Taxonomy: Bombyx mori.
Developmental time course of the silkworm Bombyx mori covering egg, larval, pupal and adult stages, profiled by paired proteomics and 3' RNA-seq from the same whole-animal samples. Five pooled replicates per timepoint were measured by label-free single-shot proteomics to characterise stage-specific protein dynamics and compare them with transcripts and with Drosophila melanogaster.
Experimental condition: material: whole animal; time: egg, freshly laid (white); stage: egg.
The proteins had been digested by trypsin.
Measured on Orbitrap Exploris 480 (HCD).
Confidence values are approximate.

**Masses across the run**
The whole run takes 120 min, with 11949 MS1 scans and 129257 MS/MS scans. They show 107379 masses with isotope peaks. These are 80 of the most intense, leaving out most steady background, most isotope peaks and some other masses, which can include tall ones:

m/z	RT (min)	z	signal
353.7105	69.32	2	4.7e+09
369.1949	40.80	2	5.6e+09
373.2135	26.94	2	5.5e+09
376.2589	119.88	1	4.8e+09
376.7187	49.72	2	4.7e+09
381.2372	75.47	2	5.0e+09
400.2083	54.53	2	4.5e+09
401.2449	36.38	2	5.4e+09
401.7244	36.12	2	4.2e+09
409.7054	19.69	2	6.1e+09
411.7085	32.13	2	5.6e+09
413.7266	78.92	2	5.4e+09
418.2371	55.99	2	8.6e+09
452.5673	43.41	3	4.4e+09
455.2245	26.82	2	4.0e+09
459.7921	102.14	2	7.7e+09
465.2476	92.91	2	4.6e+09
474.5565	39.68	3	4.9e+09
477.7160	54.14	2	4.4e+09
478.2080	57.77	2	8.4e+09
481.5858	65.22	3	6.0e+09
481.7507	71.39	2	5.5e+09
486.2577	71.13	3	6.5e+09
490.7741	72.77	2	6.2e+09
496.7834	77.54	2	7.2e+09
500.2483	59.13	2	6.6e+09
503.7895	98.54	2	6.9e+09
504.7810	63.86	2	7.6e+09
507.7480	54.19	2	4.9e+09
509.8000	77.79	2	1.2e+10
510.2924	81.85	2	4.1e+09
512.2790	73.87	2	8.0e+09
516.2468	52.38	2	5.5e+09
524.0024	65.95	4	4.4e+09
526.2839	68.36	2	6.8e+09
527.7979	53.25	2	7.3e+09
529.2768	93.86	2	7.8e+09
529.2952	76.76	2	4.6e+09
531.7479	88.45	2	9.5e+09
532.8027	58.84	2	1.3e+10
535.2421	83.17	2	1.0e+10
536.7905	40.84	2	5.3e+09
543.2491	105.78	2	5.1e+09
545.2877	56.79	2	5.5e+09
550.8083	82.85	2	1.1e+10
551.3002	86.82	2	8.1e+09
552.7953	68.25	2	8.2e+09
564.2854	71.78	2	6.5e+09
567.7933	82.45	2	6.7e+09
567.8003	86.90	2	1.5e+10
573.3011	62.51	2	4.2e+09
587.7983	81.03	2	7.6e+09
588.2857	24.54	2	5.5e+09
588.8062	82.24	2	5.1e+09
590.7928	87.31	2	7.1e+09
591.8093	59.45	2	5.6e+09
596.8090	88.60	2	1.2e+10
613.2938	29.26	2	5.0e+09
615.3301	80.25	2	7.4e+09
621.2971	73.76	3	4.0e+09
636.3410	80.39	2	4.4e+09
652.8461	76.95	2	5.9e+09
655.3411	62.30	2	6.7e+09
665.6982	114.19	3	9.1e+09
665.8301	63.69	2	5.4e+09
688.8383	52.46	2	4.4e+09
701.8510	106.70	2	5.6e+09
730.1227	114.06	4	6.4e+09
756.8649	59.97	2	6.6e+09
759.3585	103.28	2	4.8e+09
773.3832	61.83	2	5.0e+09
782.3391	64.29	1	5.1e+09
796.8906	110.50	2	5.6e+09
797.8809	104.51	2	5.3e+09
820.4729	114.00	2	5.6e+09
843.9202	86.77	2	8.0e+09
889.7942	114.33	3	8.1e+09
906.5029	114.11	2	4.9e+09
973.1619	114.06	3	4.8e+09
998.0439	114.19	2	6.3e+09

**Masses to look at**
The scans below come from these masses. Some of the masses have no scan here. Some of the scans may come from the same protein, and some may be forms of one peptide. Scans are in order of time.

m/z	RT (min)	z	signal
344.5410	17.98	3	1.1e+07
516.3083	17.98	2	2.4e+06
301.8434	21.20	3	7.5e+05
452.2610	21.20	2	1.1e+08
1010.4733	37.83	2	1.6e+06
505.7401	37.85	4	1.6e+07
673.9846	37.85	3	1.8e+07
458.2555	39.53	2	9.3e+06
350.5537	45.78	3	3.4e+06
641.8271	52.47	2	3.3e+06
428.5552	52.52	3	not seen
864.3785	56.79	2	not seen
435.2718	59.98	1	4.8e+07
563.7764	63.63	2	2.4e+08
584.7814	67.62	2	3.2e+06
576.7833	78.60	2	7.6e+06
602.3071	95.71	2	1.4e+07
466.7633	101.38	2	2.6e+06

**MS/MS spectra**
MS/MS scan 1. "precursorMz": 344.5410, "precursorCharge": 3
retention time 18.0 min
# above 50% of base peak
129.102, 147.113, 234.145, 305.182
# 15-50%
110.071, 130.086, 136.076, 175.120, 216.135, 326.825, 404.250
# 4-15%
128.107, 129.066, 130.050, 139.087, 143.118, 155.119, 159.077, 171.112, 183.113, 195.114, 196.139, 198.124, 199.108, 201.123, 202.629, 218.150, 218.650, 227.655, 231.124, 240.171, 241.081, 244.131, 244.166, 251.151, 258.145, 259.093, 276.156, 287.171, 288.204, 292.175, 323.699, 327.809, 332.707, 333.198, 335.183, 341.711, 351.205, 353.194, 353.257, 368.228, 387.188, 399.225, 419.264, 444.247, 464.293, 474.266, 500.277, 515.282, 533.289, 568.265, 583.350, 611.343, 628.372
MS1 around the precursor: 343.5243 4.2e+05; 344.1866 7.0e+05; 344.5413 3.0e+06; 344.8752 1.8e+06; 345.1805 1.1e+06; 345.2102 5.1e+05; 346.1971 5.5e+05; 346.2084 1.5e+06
Proposed sequence: KKLEEVASK
Est. probability: 99%
Peak identities: 147.11 y1 | 234.15 y2 | 305.18 y3 | 404.25 y4 | 202.63 y4++ | 533.29 y5 | 129.10 b2++ | 628.37 b5 | 130.09 y1-NH3 | 216.14 y2-H2O | 287.17 y3-H2O | 515.28 y5-H2O | 258.15 y5-H2O++ | 240.17 b2-NH3 | 353.26 b3-NH3 | 611.34 b5-NH3 | 143.12 int(VA-CO) | 159.08 int(AS) | 171.11 int(VA) | 241.08 int(EE-H2O) | 259.09 int(EE) | 387.19 int(EVAS)

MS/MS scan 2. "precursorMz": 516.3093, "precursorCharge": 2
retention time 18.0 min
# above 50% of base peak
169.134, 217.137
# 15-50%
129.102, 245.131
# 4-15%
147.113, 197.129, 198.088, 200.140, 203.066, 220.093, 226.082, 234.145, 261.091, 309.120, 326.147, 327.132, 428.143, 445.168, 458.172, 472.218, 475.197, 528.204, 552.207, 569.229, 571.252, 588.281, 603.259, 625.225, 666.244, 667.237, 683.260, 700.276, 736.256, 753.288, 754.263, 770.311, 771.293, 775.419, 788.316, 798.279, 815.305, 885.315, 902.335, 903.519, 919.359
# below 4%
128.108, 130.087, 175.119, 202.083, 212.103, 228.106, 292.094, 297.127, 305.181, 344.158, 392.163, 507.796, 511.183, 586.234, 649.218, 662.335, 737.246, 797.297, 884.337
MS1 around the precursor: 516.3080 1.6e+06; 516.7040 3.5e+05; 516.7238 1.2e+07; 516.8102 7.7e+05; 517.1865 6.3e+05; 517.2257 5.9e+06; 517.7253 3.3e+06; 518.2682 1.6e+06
Same neutral mass as scan 1, in a different charge state and at about the same time. The peaks in common include that scan's y1, y2 and y3.
Proposed sequence: KKLEEVASK
Est. probability: 90%
Peak identities: 147.11 y1 | 234.15 y2 | 305.18 y3 | 662.34 y6 | 775.42 y7 | 903.52 y8 | 129.10 y1-H2O | 130.09 y1-NH3 | 507.80 parent-NH3++

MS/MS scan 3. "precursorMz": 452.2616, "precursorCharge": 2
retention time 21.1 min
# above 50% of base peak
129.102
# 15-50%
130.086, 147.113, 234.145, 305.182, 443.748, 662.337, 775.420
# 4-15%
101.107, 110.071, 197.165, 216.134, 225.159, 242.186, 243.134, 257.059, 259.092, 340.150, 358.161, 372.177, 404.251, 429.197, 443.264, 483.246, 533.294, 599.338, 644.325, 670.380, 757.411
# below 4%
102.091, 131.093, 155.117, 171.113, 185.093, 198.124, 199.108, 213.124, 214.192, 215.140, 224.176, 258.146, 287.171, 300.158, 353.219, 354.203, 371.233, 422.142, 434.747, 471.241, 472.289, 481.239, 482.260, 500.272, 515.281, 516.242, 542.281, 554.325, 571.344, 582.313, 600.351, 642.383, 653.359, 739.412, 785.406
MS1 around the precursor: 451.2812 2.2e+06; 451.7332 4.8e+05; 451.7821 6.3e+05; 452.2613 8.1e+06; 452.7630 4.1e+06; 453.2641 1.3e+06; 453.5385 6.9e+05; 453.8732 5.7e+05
Against scan 1, this peptide measures about 128.09 Da lighter. The peaks in common include that scan's y1, y2, y3, y4 and y5. Shifted by that mass: that scan's b5 to 500.27 (b4 here).
Proposed sequence: KLEEVASK
Est. probability: 99%
Peak identities: 147.11 y1 | 234.15 y2 | 305.18 y3 | 404.25 y4 | 533.29 y5 | 662.34 y6 | 775.42 y7 | 242.19 b2 | 371.23 b3 | 500.27 b4 | 599.34 b5 | 670.38 b6 | 757.41 b7 | 129.10 y1-H2O | 130.09 y1-NH3 | 216.13 y2-H2O | 287.17 y3-H2O | 515.28 y5-H2O | 258.15 y5-H2O++ | 644.33 y6-H2O | 224.18 b2-H2O | 225.16 b2-NH3 | 353.22 b3-H2O | 354.20 b3-NH3 | 482.26 b4-H2O | 483.25 b4-NH3 | 582.31 b5-NH3 | 101.11 a1 | 214.19 a2 | 571.34 a5 | 642.38 a6 | 443.75 parent-NH3++ | 171.11 int(VA) | 215.14 int(LE-CO) | 243.13 int(LE) | 259.09 int(EE) | 300.16 int(EVA) | 340.15 int(EEV-H2O) | 358.16 int(EEV) | 372.18 int(LEE) | 429.20 int(EEVA)

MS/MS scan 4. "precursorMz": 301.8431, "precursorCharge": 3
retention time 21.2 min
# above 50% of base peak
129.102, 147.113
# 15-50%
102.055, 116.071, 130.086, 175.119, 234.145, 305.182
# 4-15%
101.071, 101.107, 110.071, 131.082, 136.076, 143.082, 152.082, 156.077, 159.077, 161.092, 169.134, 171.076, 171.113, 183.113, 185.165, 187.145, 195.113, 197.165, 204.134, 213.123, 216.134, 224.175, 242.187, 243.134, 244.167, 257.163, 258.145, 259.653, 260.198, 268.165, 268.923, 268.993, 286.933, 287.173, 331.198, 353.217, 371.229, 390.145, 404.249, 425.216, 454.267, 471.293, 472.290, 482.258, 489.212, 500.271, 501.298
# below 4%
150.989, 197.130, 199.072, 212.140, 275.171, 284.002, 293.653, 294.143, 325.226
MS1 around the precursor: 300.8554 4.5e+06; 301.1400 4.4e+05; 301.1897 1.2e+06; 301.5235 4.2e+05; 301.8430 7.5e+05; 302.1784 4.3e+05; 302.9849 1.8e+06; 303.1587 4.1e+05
The same neutral mass as scan 3, at another charge and at about the same time. The peaks in common include scan 3's b2, b3, b4, y1, y2, y3 and y4.
Proposed sequence: KLEEVASK
Est. probability: 99%
Peak identities: 147.11 y1 | 234.15 y2 | 305.18 y3 | 404.25 y4 | 242.19 b2 | 371.23 b3 | 500.27 b4 | 129.10 y1-H2O | 130.09 y1-NH3 | 216.13 y2-H2O | 287.17 y3-H2O | 258.15 y5-H2O++ | 224.18 b2-H2O | 353.22 b3-H2O | 482.26 b4-H2O | 101.11 a1 | 102.06 imm E

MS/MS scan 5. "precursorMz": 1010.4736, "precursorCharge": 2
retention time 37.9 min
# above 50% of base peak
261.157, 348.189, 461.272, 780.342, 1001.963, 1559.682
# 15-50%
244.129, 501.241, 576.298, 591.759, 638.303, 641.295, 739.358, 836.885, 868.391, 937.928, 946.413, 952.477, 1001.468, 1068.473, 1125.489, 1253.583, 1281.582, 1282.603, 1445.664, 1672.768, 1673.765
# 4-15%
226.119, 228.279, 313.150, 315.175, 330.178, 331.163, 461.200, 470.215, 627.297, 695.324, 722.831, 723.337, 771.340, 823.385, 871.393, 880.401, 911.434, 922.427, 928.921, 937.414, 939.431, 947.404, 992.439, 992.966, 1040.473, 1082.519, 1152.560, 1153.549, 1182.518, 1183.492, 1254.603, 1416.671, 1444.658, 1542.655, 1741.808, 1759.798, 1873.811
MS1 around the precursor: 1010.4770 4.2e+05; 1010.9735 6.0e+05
Proposed sequence: GTRGEHTEAEGGVYDISNK
Est. probability: 99%
Peak identities: 261.16 y2 | 348.19 y3 | 461.27 y4 | 576.30 y5 | 952.48 y9 | 1152.56 y11 | 315.18 b3 | 501.24 b5 | 638.30 b6 | 739.36 b7 | 868.39 b8 | 939.43 b9 | 470.22 b9++ | 1068.47 b10 | 1125.49 b11 | 1182.52 b12 | 591.76 b12++ | 1281.58 b13 | 641.30 b13++ | 1444.66 b14 | 722.83 b14++ | 1559.68 b15 | 780.34 b15++ | 1672.77 b16 | 836.89 b16++ | 1759.80 b17 | 880.40 b17++ | 1873.81 b18 | 937.41 b18++ | 244.13 y2-NH3 | 330.18 y3-H2O | 331.16 y3-NH3 | 922.43 y17-H2O++ | 1542.66 b15-NH3 | 771.34 b15-H2O++ | 1741.81 b17-H2O | 871.39 b17-H2O++ | 928.92 b18-NH3++ | 911.43 a9 | 1040.47 a10 | 1253.58 a13 | 1001.47 parent-H2O++ | 1001.96 parent-NH3++ | 723.34 b14++ isotope | 1445.66 b14 isotope | 1673.77 b16 isotope

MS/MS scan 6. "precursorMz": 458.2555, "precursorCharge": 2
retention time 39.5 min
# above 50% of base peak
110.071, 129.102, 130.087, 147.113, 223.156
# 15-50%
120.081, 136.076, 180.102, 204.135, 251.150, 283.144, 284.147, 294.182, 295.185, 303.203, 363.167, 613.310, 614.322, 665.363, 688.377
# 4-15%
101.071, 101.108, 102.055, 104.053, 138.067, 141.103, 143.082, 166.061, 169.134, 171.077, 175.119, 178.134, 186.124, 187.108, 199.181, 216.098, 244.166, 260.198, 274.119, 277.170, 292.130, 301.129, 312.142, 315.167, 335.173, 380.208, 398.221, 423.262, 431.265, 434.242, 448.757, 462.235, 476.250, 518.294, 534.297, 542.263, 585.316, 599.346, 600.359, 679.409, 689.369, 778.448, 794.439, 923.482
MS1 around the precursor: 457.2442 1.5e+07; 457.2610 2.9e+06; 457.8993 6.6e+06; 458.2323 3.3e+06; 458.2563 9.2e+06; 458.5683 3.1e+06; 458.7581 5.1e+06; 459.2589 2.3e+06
Proposed sequence: HIFSGAVGK
Est. probability: 99%
Peak identities: 147.11 y1 | 204.14 y2 | 303.20 y3 | 431.27 y5 | 518.29 y6 | 665.36 y7 | 778.45 y8 | 251.15 b2 | 398.22 b3 | 613.31 b6 | 129.10 y1-H2O | 130.09 y1-NH3 | 186.12 y2-H2O | 187.11 y2-NH3 | 380.21 b3-H2O | 223.16 a2 | 585.32 a6 | 216.10 int(SGA) | 274.12 int(FSG-H2O) | 292.13 int(FSG) | 315.17 int(SGAV) | 363.17 int(FSGA) | 101.11 imm K | 110.07 imm H | 120.08 imm F

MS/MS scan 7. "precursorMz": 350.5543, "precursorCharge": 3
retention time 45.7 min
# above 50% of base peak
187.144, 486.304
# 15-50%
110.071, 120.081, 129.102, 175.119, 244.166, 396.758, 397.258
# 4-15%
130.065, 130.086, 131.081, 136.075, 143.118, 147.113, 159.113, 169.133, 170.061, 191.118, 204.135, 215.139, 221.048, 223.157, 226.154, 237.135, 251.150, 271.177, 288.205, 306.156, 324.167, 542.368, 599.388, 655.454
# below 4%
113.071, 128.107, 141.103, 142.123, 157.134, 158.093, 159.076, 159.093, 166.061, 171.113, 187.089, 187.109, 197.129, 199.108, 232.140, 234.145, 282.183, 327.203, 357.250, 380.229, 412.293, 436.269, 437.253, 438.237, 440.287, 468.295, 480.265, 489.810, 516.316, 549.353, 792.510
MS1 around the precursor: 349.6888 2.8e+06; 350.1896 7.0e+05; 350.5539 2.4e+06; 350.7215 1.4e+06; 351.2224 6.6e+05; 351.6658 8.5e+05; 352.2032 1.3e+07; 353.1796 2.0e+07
Proposed sequence: ASVHIK[+57.0215]LPK
Est. probability: 90%
Peak identities: 147.11 y1 | 244.17 y2 | 357.25 y3 | 542.37 y4 | 655.45 y5 | 792.51 y6 | 396.76 y6++ | 489.81 y8++ | 159.08 b2 | 129.10 y1-H2O | 130.09 y1-NH3 | 226.15 y2-H2O | 131.08 a2 | 110.07 imm H

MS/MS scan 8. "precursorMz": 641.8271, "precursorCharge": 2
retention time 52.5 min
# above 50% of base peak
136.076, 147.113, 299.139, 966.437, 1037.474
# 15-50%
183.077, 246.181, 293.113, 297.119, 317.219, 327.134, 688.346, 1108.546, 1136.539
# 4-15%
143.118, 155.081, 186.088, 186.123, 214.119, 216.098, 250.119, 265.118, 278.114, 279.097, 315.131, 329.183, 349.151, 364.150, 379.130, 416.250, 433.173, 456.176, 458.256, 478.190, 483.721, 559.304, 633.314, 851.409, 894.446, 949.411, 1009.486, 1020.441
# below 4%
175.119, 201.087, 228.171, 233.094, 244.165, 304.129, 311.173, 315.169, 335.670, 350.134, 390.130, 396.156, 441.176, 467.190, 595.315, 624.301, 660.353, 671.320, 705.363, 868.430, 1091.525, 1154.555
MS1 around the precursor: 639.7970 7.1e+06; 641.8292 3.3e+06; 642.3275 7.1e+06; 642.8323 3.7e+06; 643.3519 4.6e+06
Proposed sequence: RMGLTEYDAVK
Est. probability: 99%
Peak identities: 147.11 y1 | 246.18 y2 | 317.22 y3 | 595.32 y5 | 458.26 b4 | 559.30 b5 | 688.35 b6 | 851.41 b7 | 966.44 b8 | 483.72 b8++ | 1037.47 b9 | 1136.54 b10 | 228.17 y2-H2O | 1108.55 y10-H2O | 671.32 b6-NH3 | 335.67 b6-H2O++ | 949.41 b8-NH3 | 1020.44 b9-NH3 | 660.35 a6 | 633.31 parent-NH3++ | 265.12 int(EY-CO) | 279.10 int(YD) | 293.11 int(EY) | 350.13 int(YDA) | 136.08 imm Y

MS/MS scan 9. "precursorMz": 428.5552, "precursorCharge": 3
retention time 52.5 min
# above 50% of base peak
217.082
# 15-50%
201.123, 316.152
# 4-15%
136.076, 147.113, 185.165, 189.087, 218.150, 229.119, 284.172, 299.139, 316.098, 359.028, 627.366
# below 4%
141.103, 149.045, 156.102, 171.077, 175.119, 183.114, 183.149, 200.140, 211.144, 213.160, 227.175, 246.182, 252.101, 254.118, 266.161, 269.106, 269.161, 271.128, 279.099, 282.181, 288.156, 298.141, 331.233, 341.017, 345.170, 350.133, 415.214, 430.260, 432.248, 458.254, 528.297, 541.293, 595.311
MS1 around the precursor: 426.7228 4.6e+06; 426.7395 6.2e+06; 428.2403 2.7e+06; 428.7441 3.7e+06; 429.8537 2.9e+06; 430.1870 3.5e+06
Proposed sequence: RMGLTEYDAVK selected as M+1
Est. probability: 90%
Peak identities: 147.11 y1 | 246.18 y2 | 432.25 y4 | 595.31 y5 | 345.17 b3 | 458.25 b4 | 415.21 y4-NH3 | 541.29 b5-H2O | 430.26 a4 | 136.08 imm Y

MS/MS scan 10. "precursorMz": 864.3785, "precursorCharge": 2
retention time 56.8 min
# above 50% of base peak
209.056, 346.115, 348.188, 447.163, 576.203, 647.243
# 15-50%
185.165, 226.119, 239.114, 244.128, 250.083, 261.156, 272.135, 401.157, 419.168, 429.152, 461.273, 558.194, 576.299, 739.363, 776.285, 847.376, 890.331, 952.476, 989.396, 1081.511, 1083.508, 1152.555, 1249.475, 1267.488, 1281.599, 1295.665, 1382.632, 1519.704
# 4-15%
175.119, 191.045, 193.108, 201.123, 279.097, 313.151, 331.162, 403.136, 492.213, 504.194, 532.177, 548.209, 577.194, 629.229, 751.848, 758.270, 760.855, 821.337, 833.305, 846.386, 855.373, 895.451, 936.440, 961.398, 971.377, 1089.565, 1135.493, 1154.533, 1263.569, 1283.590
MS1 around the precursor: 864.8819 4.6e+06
Relative to scan 5, this peptide measures about 292.19 Da lighter. Shared peaks include scan 5's y2, y3, y4, y5, y9 and y11. Moved by the same mass: that scan's b5 to 209.06 (b2 here), b6 to 346.12 (b3 here), b7 to 447.16 (b4 here), b8 to 576.20 (b5 here), b9 to 647.24 (b6 here).
Proposed sequence: GEHTEAEGGVYDISNK with a sodium ion in place of a proton (+21.982 Da) (unlocalised)
Est. probability: 90%
Peak identities: 261.16 y2 | 348.19 y3 | 461.27 y4 | 576.30 y5 | 739.36 y6 | 895.45 y8 | 952.48 y9 | 1081.51 y10 | 1152.56 y11 | 1281.60 y12 | 1519.70 y14 | 209.06 b2 | 346.12 b3 | 447.16 b4 | 576.20 b5 | 647.24 b6 | 776.29 b7 | 833.31 b8 | 890.33 b9 | 989.40 b10 | 1267.49 b12 | 244.13 y2-NH3 | 331.16 y3-NH3 | 751.85 y14-NH3++ | 191.05 b2-H2O | 429.15 b4-H2O | 558.19 b5-H2O | 629.23 b6-H2O | 758.27 b7-H2O | 971.38 b10-H2O | 1249.48 b12-H2O | 419.17 a4 | 548.21 a5 | 961.40 a10 | 855.37 parent-H2O++ | 201.12 int(IS) | 239.11 int(HT) | 279.10 int(YD)

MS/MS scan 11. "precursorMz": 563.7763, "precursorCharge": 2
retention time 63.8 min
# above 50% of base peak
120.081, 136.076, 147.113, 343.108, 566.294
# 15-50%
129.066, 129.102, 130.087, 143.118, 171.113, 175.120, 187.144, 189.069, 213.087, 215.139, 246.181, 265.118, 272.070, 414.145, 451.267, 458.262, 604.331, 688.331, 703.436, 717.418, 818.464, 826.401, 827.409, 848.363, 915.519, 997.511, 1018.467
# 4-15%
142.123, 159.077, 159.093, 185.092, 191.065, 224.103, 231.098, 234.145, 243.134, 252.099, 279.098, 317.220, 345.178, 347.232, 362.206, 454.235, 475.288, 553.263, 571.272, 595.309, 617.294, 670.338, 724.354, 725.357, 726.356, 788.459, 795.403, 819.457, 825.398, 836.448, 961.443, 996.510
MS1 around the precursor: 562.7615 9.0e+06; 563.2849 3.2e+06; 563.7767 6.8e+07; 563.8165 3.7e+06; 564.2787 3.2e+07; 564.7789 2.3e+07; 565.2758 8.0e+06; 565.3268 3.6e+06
Relative to scan 8, this peptide measures about 156.10 Da lighter. The peaks in common include that scan's y1, y2, y3 and y5.
Proposed sequence: MGLTEYDAVK
Est. probability: 99%
Peak identities: 147.11 y1 | 246.18 y2 | 317.22 y3 | 595.31 y5 | 724.35 y6 | 825.40 y7 | 189.07 b2 | 129.10 y1-H2O | 130.09 y1-NH3 | 136.08 imm Y

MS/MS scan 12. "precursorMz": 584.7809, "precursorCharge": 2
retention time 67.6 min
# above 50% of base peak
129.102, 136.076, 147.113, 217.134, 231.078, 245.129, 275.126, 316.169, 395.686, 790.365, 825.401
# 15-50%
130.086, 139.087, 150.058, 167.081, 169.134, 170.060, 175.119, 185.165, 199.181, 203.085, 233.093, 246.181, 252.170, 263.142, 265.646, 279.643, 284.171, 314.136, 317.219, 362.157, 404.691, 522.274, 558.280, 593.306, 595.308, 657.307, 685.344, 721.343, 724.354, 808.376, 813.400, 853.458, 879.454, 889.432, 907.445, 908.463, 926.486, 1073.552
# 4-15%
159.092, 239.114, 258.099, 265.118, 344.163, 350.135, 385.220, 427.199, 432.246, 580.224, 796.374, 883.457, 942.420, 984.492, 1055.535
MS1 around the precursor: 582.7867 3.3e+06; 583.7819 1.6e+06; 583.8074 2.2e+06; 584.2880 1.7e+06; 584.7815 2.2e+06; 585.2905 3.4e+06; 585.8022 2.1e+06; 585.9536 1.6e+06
Compared with scan 11, the neutral mass is about 42.01 Da heavier. Recurring here: that scan's y1, y2, y3, y5, y6 and y7. Moved by the same mass: that scan's b2 to 231.08.
Proposed sequence: [+26.0157]-M[+15.9949]GLTEYDAVK
Est. probability: 85%
Peak identities: 147.11 y1 | 246.18 y2 | 317.22 y3 | 432.25 y4 | 595.31 y5 | 724.35 y6 | 825.40 y7 | 231.08 b2 | 344.16 b3 | 129.10 y1-H2O | 130.09 y1-NH3 | 808.38 y7-NH3 | 404.69 y7-NH3++ | 167.08 b2-CH4SO | 427.20 b4-H2O | 203.09 a2 | 316.17 a3 | 350.14 int(YDA) | 136.08 imm Y

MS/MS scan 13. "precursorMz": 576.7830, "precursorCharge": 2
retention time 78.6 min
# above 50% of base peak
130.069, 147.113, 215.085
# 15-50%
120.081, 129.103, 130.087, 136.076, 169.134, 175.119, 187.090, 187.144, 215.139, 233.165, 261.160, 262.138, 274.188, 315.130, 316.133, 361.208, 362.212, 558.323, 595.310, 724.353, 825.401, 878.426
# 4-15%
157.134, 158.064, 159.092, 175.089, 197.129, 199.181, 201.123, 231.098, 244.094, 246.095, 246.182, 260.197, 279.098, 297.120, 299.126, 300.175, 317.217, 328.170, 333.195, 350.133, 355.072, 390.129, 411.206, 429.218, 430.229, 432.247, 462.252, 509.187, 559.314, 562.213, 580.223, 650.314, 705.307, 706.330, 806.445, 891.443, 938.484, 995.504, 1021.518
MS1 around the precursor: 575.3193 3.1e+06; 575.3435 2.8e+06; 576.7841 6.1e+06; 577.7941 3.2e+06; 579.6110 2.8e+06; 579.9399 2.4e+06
Compared with scan 12, the neutral mass is about 16.00 Da lighter. Shared peaks include scan 12's y1, y2, y3, y4, y5, y6 and y7. Moved by the same mass: scan 12's b2 to 215.09, b3 to 328.17.
Proposed sequence: [+26.0157]-MGLTEYDAVK
Est. probability: 90%
Peak identities: 147.11 y1 | 246.18 y2 | 317.22 y3 | 432.25 y4 | 595.31 y5 | 724.35 y6 | 825.40 y7 | 938.48 y8 | 995.50 y9 | 158.06 b1 | 215.09 b2 | 328.17 b3 | 429.22 b4 | 129.10 y1-H2O | 130.09 y1-NH3 | 411.21 b4-H2O | 130.07 a1 | 187.09 a2 | 300.18 a3 | 187.14 int(LT-CO) | 197.13 int(LT-H2O) | 215.14 int(LT) | 231.10 int(TE) | 279.10 int(YD) | 350.13 int(YDA) | 509.19 int(TEYD) | 136.08 imm Y

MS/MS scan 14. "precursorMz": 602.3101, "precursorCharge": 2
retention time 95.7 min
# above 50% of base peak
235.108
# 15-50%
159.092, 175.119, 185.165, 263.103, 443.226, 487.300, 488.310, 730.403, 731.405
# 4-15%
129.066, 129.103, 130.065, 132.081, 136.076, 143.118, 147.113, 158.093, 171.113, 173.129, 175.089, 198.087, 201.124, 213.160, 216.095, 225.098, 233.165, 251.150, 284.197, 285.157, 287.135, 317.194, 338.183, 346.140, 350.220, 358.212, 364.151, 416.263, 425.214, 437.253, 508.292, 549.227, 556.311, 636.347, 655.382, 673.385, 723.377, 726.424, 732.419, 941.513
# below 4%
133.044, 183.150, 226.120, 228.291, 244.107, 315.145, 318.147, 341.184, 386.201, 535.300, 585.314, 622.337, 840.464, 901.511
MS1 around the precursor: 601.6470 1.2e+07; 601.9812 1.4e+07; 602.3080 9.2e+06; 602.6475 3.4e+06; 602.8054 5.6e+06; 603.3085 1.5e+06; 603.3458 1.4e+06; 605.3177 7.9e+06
Proposed sequence: DFTNAVIHSLS
Est. probability: 90%
Peak identities: 443.23 y4 | 556.31 y5 | 655.38 y6 | 726.42 y7 | 840.46 y8 | 941.51 y9 | 263.10 b2 | 364.15 b3 | 549.23 b5 | 201.12 y2-H2O | 425.21 y4-H2O | 346.14 b3-H2O | 235.11 a2 | 284.20 int(AVI) | 285.16 int(NAV) | 287.14 int(TNA) | 338.18 int(IHS) | 350.22 int(VIH) | 437.25 int(VIHS)

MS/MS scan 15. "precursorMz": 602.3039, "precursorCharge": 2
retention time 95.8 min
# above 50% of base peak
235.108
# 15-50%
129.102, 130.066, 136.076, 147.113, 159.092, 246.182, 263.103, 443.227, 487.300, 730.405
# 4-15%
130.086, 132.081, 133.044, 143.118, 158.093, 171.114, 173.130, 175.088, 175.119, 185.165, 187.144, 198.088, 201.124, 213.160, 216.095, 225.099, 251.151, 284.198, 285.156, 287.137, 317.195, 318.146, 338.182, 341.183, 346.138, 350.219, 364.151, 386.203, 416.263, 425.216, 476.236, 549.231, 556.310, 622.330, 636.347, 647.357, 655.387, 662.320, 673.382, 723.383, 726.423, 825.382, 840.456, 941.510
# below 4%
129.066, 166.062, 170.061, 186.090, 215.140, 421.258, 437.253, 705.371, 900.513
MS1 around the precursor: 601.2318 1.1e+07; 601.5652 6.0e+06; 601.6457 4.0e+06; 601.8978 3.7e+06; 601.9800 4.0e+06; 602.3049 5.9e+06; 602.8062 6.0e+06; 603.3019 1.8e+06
The same precursor as scan 14 and at about the same time. The peaks in common include scan 14's b2, b3, b5, y4, y5, y7, y8 and y9.
Proposed sequence: DFTNAVIHSLS
Est. probability: 99%
Peak identities: 443.23 y4 | 556.31 y5 | 726.42 y7 | 840.46 y8 | 941.51 y9 | 263.10 b2 | 364.15 b3 | 549.23 b5 | 201.12 y2-H2O | 425.22 y4-H2O | 346.14 b3-H2O | 235.11 a2 | 285.16 int(NAV) | 287.14 int(TNA) | 338.18 int(IHS) | 350.22 int(VIH) | 386.20 int(TNAV) | 421.26 int(AVIH) | 437.25 int(VIHS)
Probable co-eluting peptide: LVAVTGC[+57.0215]DSGLGWAVAAR [z=3] - 175.12 y1 | 213.16 b2 | 284.20 b3 | 317.20 y3 | 416.26 y4 | 487.30 y5 | 673.38 y6 | 730.41 y7 | 900.51 y9

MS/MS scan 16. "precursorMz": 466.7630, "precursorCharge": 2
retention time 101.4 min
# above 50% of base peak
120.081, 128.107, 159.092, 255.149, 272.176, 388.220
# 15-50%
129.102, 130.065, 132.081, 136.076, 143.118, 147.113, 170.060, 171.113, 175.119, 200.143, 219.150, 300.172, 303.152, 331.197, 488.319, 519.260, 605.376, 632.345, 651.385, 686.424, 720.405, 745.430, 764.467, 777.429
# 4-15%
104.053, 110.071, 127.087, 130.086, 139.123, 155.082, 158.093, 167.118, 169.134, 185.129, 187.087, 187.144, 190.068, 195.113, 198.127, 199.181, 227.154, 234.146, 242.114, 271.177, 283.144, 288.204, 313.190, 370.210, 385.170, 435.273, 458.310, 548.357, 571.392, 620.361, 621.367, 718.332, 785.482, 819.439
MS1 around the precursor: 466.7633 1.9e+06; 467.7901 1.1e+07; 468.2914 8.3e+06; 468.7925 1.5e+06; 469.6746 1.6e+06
Proposed sequence: [+42.0106]-LGDGLFLR
Est. probability: 90%
Peak identities: 175.12 y1 | 288.20 y2 | 435.27 y3 | 548.36 y4 | 605.38 y5 | 720.41 y6 | 777.43 y7 | 385.17 b4 | 158.09 y1-NH3 | 271.18 y2-NH3 | 195.11 b2-H2O | 128.11 a1 | 185.13 a2 | 120.08 imm F

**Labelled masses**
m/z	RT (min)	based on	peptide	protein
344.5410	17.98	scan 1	KKLEEVASK	arginine kinase (K4PWX1)
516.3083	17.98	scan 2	KKLEEVASK	arginine kinase (K4PWX1)
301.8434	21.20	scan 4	KLEEVASK	arginine kinase (K4PWX1)
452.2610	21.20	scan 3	KLEEVASK	arginine kinase (K4PWX1)
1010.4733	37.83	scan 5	GTRGEHTEAEGGVYDISNK	arginine kinase (K4PWX1)
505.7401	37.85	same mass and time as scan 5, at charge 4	GTRGEHTEAEGGVYDISNK	arginine kinase (K4PWX1)
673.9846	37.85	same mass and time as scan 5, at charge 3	GTRGEHTEAEGGVYDISNK	arginine kinase (K4PWX1)
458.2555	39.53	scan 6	HIFSGAVGK	Isocitrate dehydrogenase [NAD] subunit, mitochondrial (A0A8R2R606)
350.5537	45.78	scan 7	ASVHIK[+57.0215]LPK	arginine kinase (K4PWX1)
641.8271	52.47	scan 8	RMGLTEYDAVK	arginine kinase (K4PWX1)
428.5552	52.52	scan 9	RMGLTEYDAVK selected as M+1	arginine kinase (K4PWX1)
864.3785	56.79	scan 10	GEHTEAEGGVYDISNK and a sodium ion in place of a proton (+21.982 Da), position not fixed by the fragments	arginine kinase (K4PWX1)
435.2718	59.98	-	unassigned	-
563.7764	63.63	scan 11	MGLTEYDAVK	arginine kinase (K4PWX1)
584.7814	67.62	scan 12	[+26.0157]-M[+15.9949]GLTEYDAVK	arginine kinase (K4PWX1)
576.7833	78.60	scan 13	[+26.0157]-MGLTEYDAVK	arginine kinase (K4PWX1)
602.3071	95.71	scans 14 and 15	DFTNAVIHSLS	Isocitrate dehydrogenase [NAD] subunit, mitochondrial (A0A8R2R606)
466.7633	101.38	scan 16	[+42.0106]-LGDGLFLR	Isocitrate dehydrogenase [NAD] subunit, mitochondrial (A0A8R2R606)

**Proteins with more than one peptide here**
- Scans 1, 2, 3, 4, 5, 7, 8, 9, 10, 11, 12 and 13: 7 peptides of arginine kinase (AK, K4PWX1). These scans cover residues 310-318, 324-332, 339-357 and 359-369 of its 385 residues.
- Scans 6, 14, 15 and 16: 3 peptides of Isocitrate dehydrogenase [NAD] subunit, mitochondrial (A0A8R2R606). These scans cover residues 227-234, 312-320 and 374-384 of its 384 residues.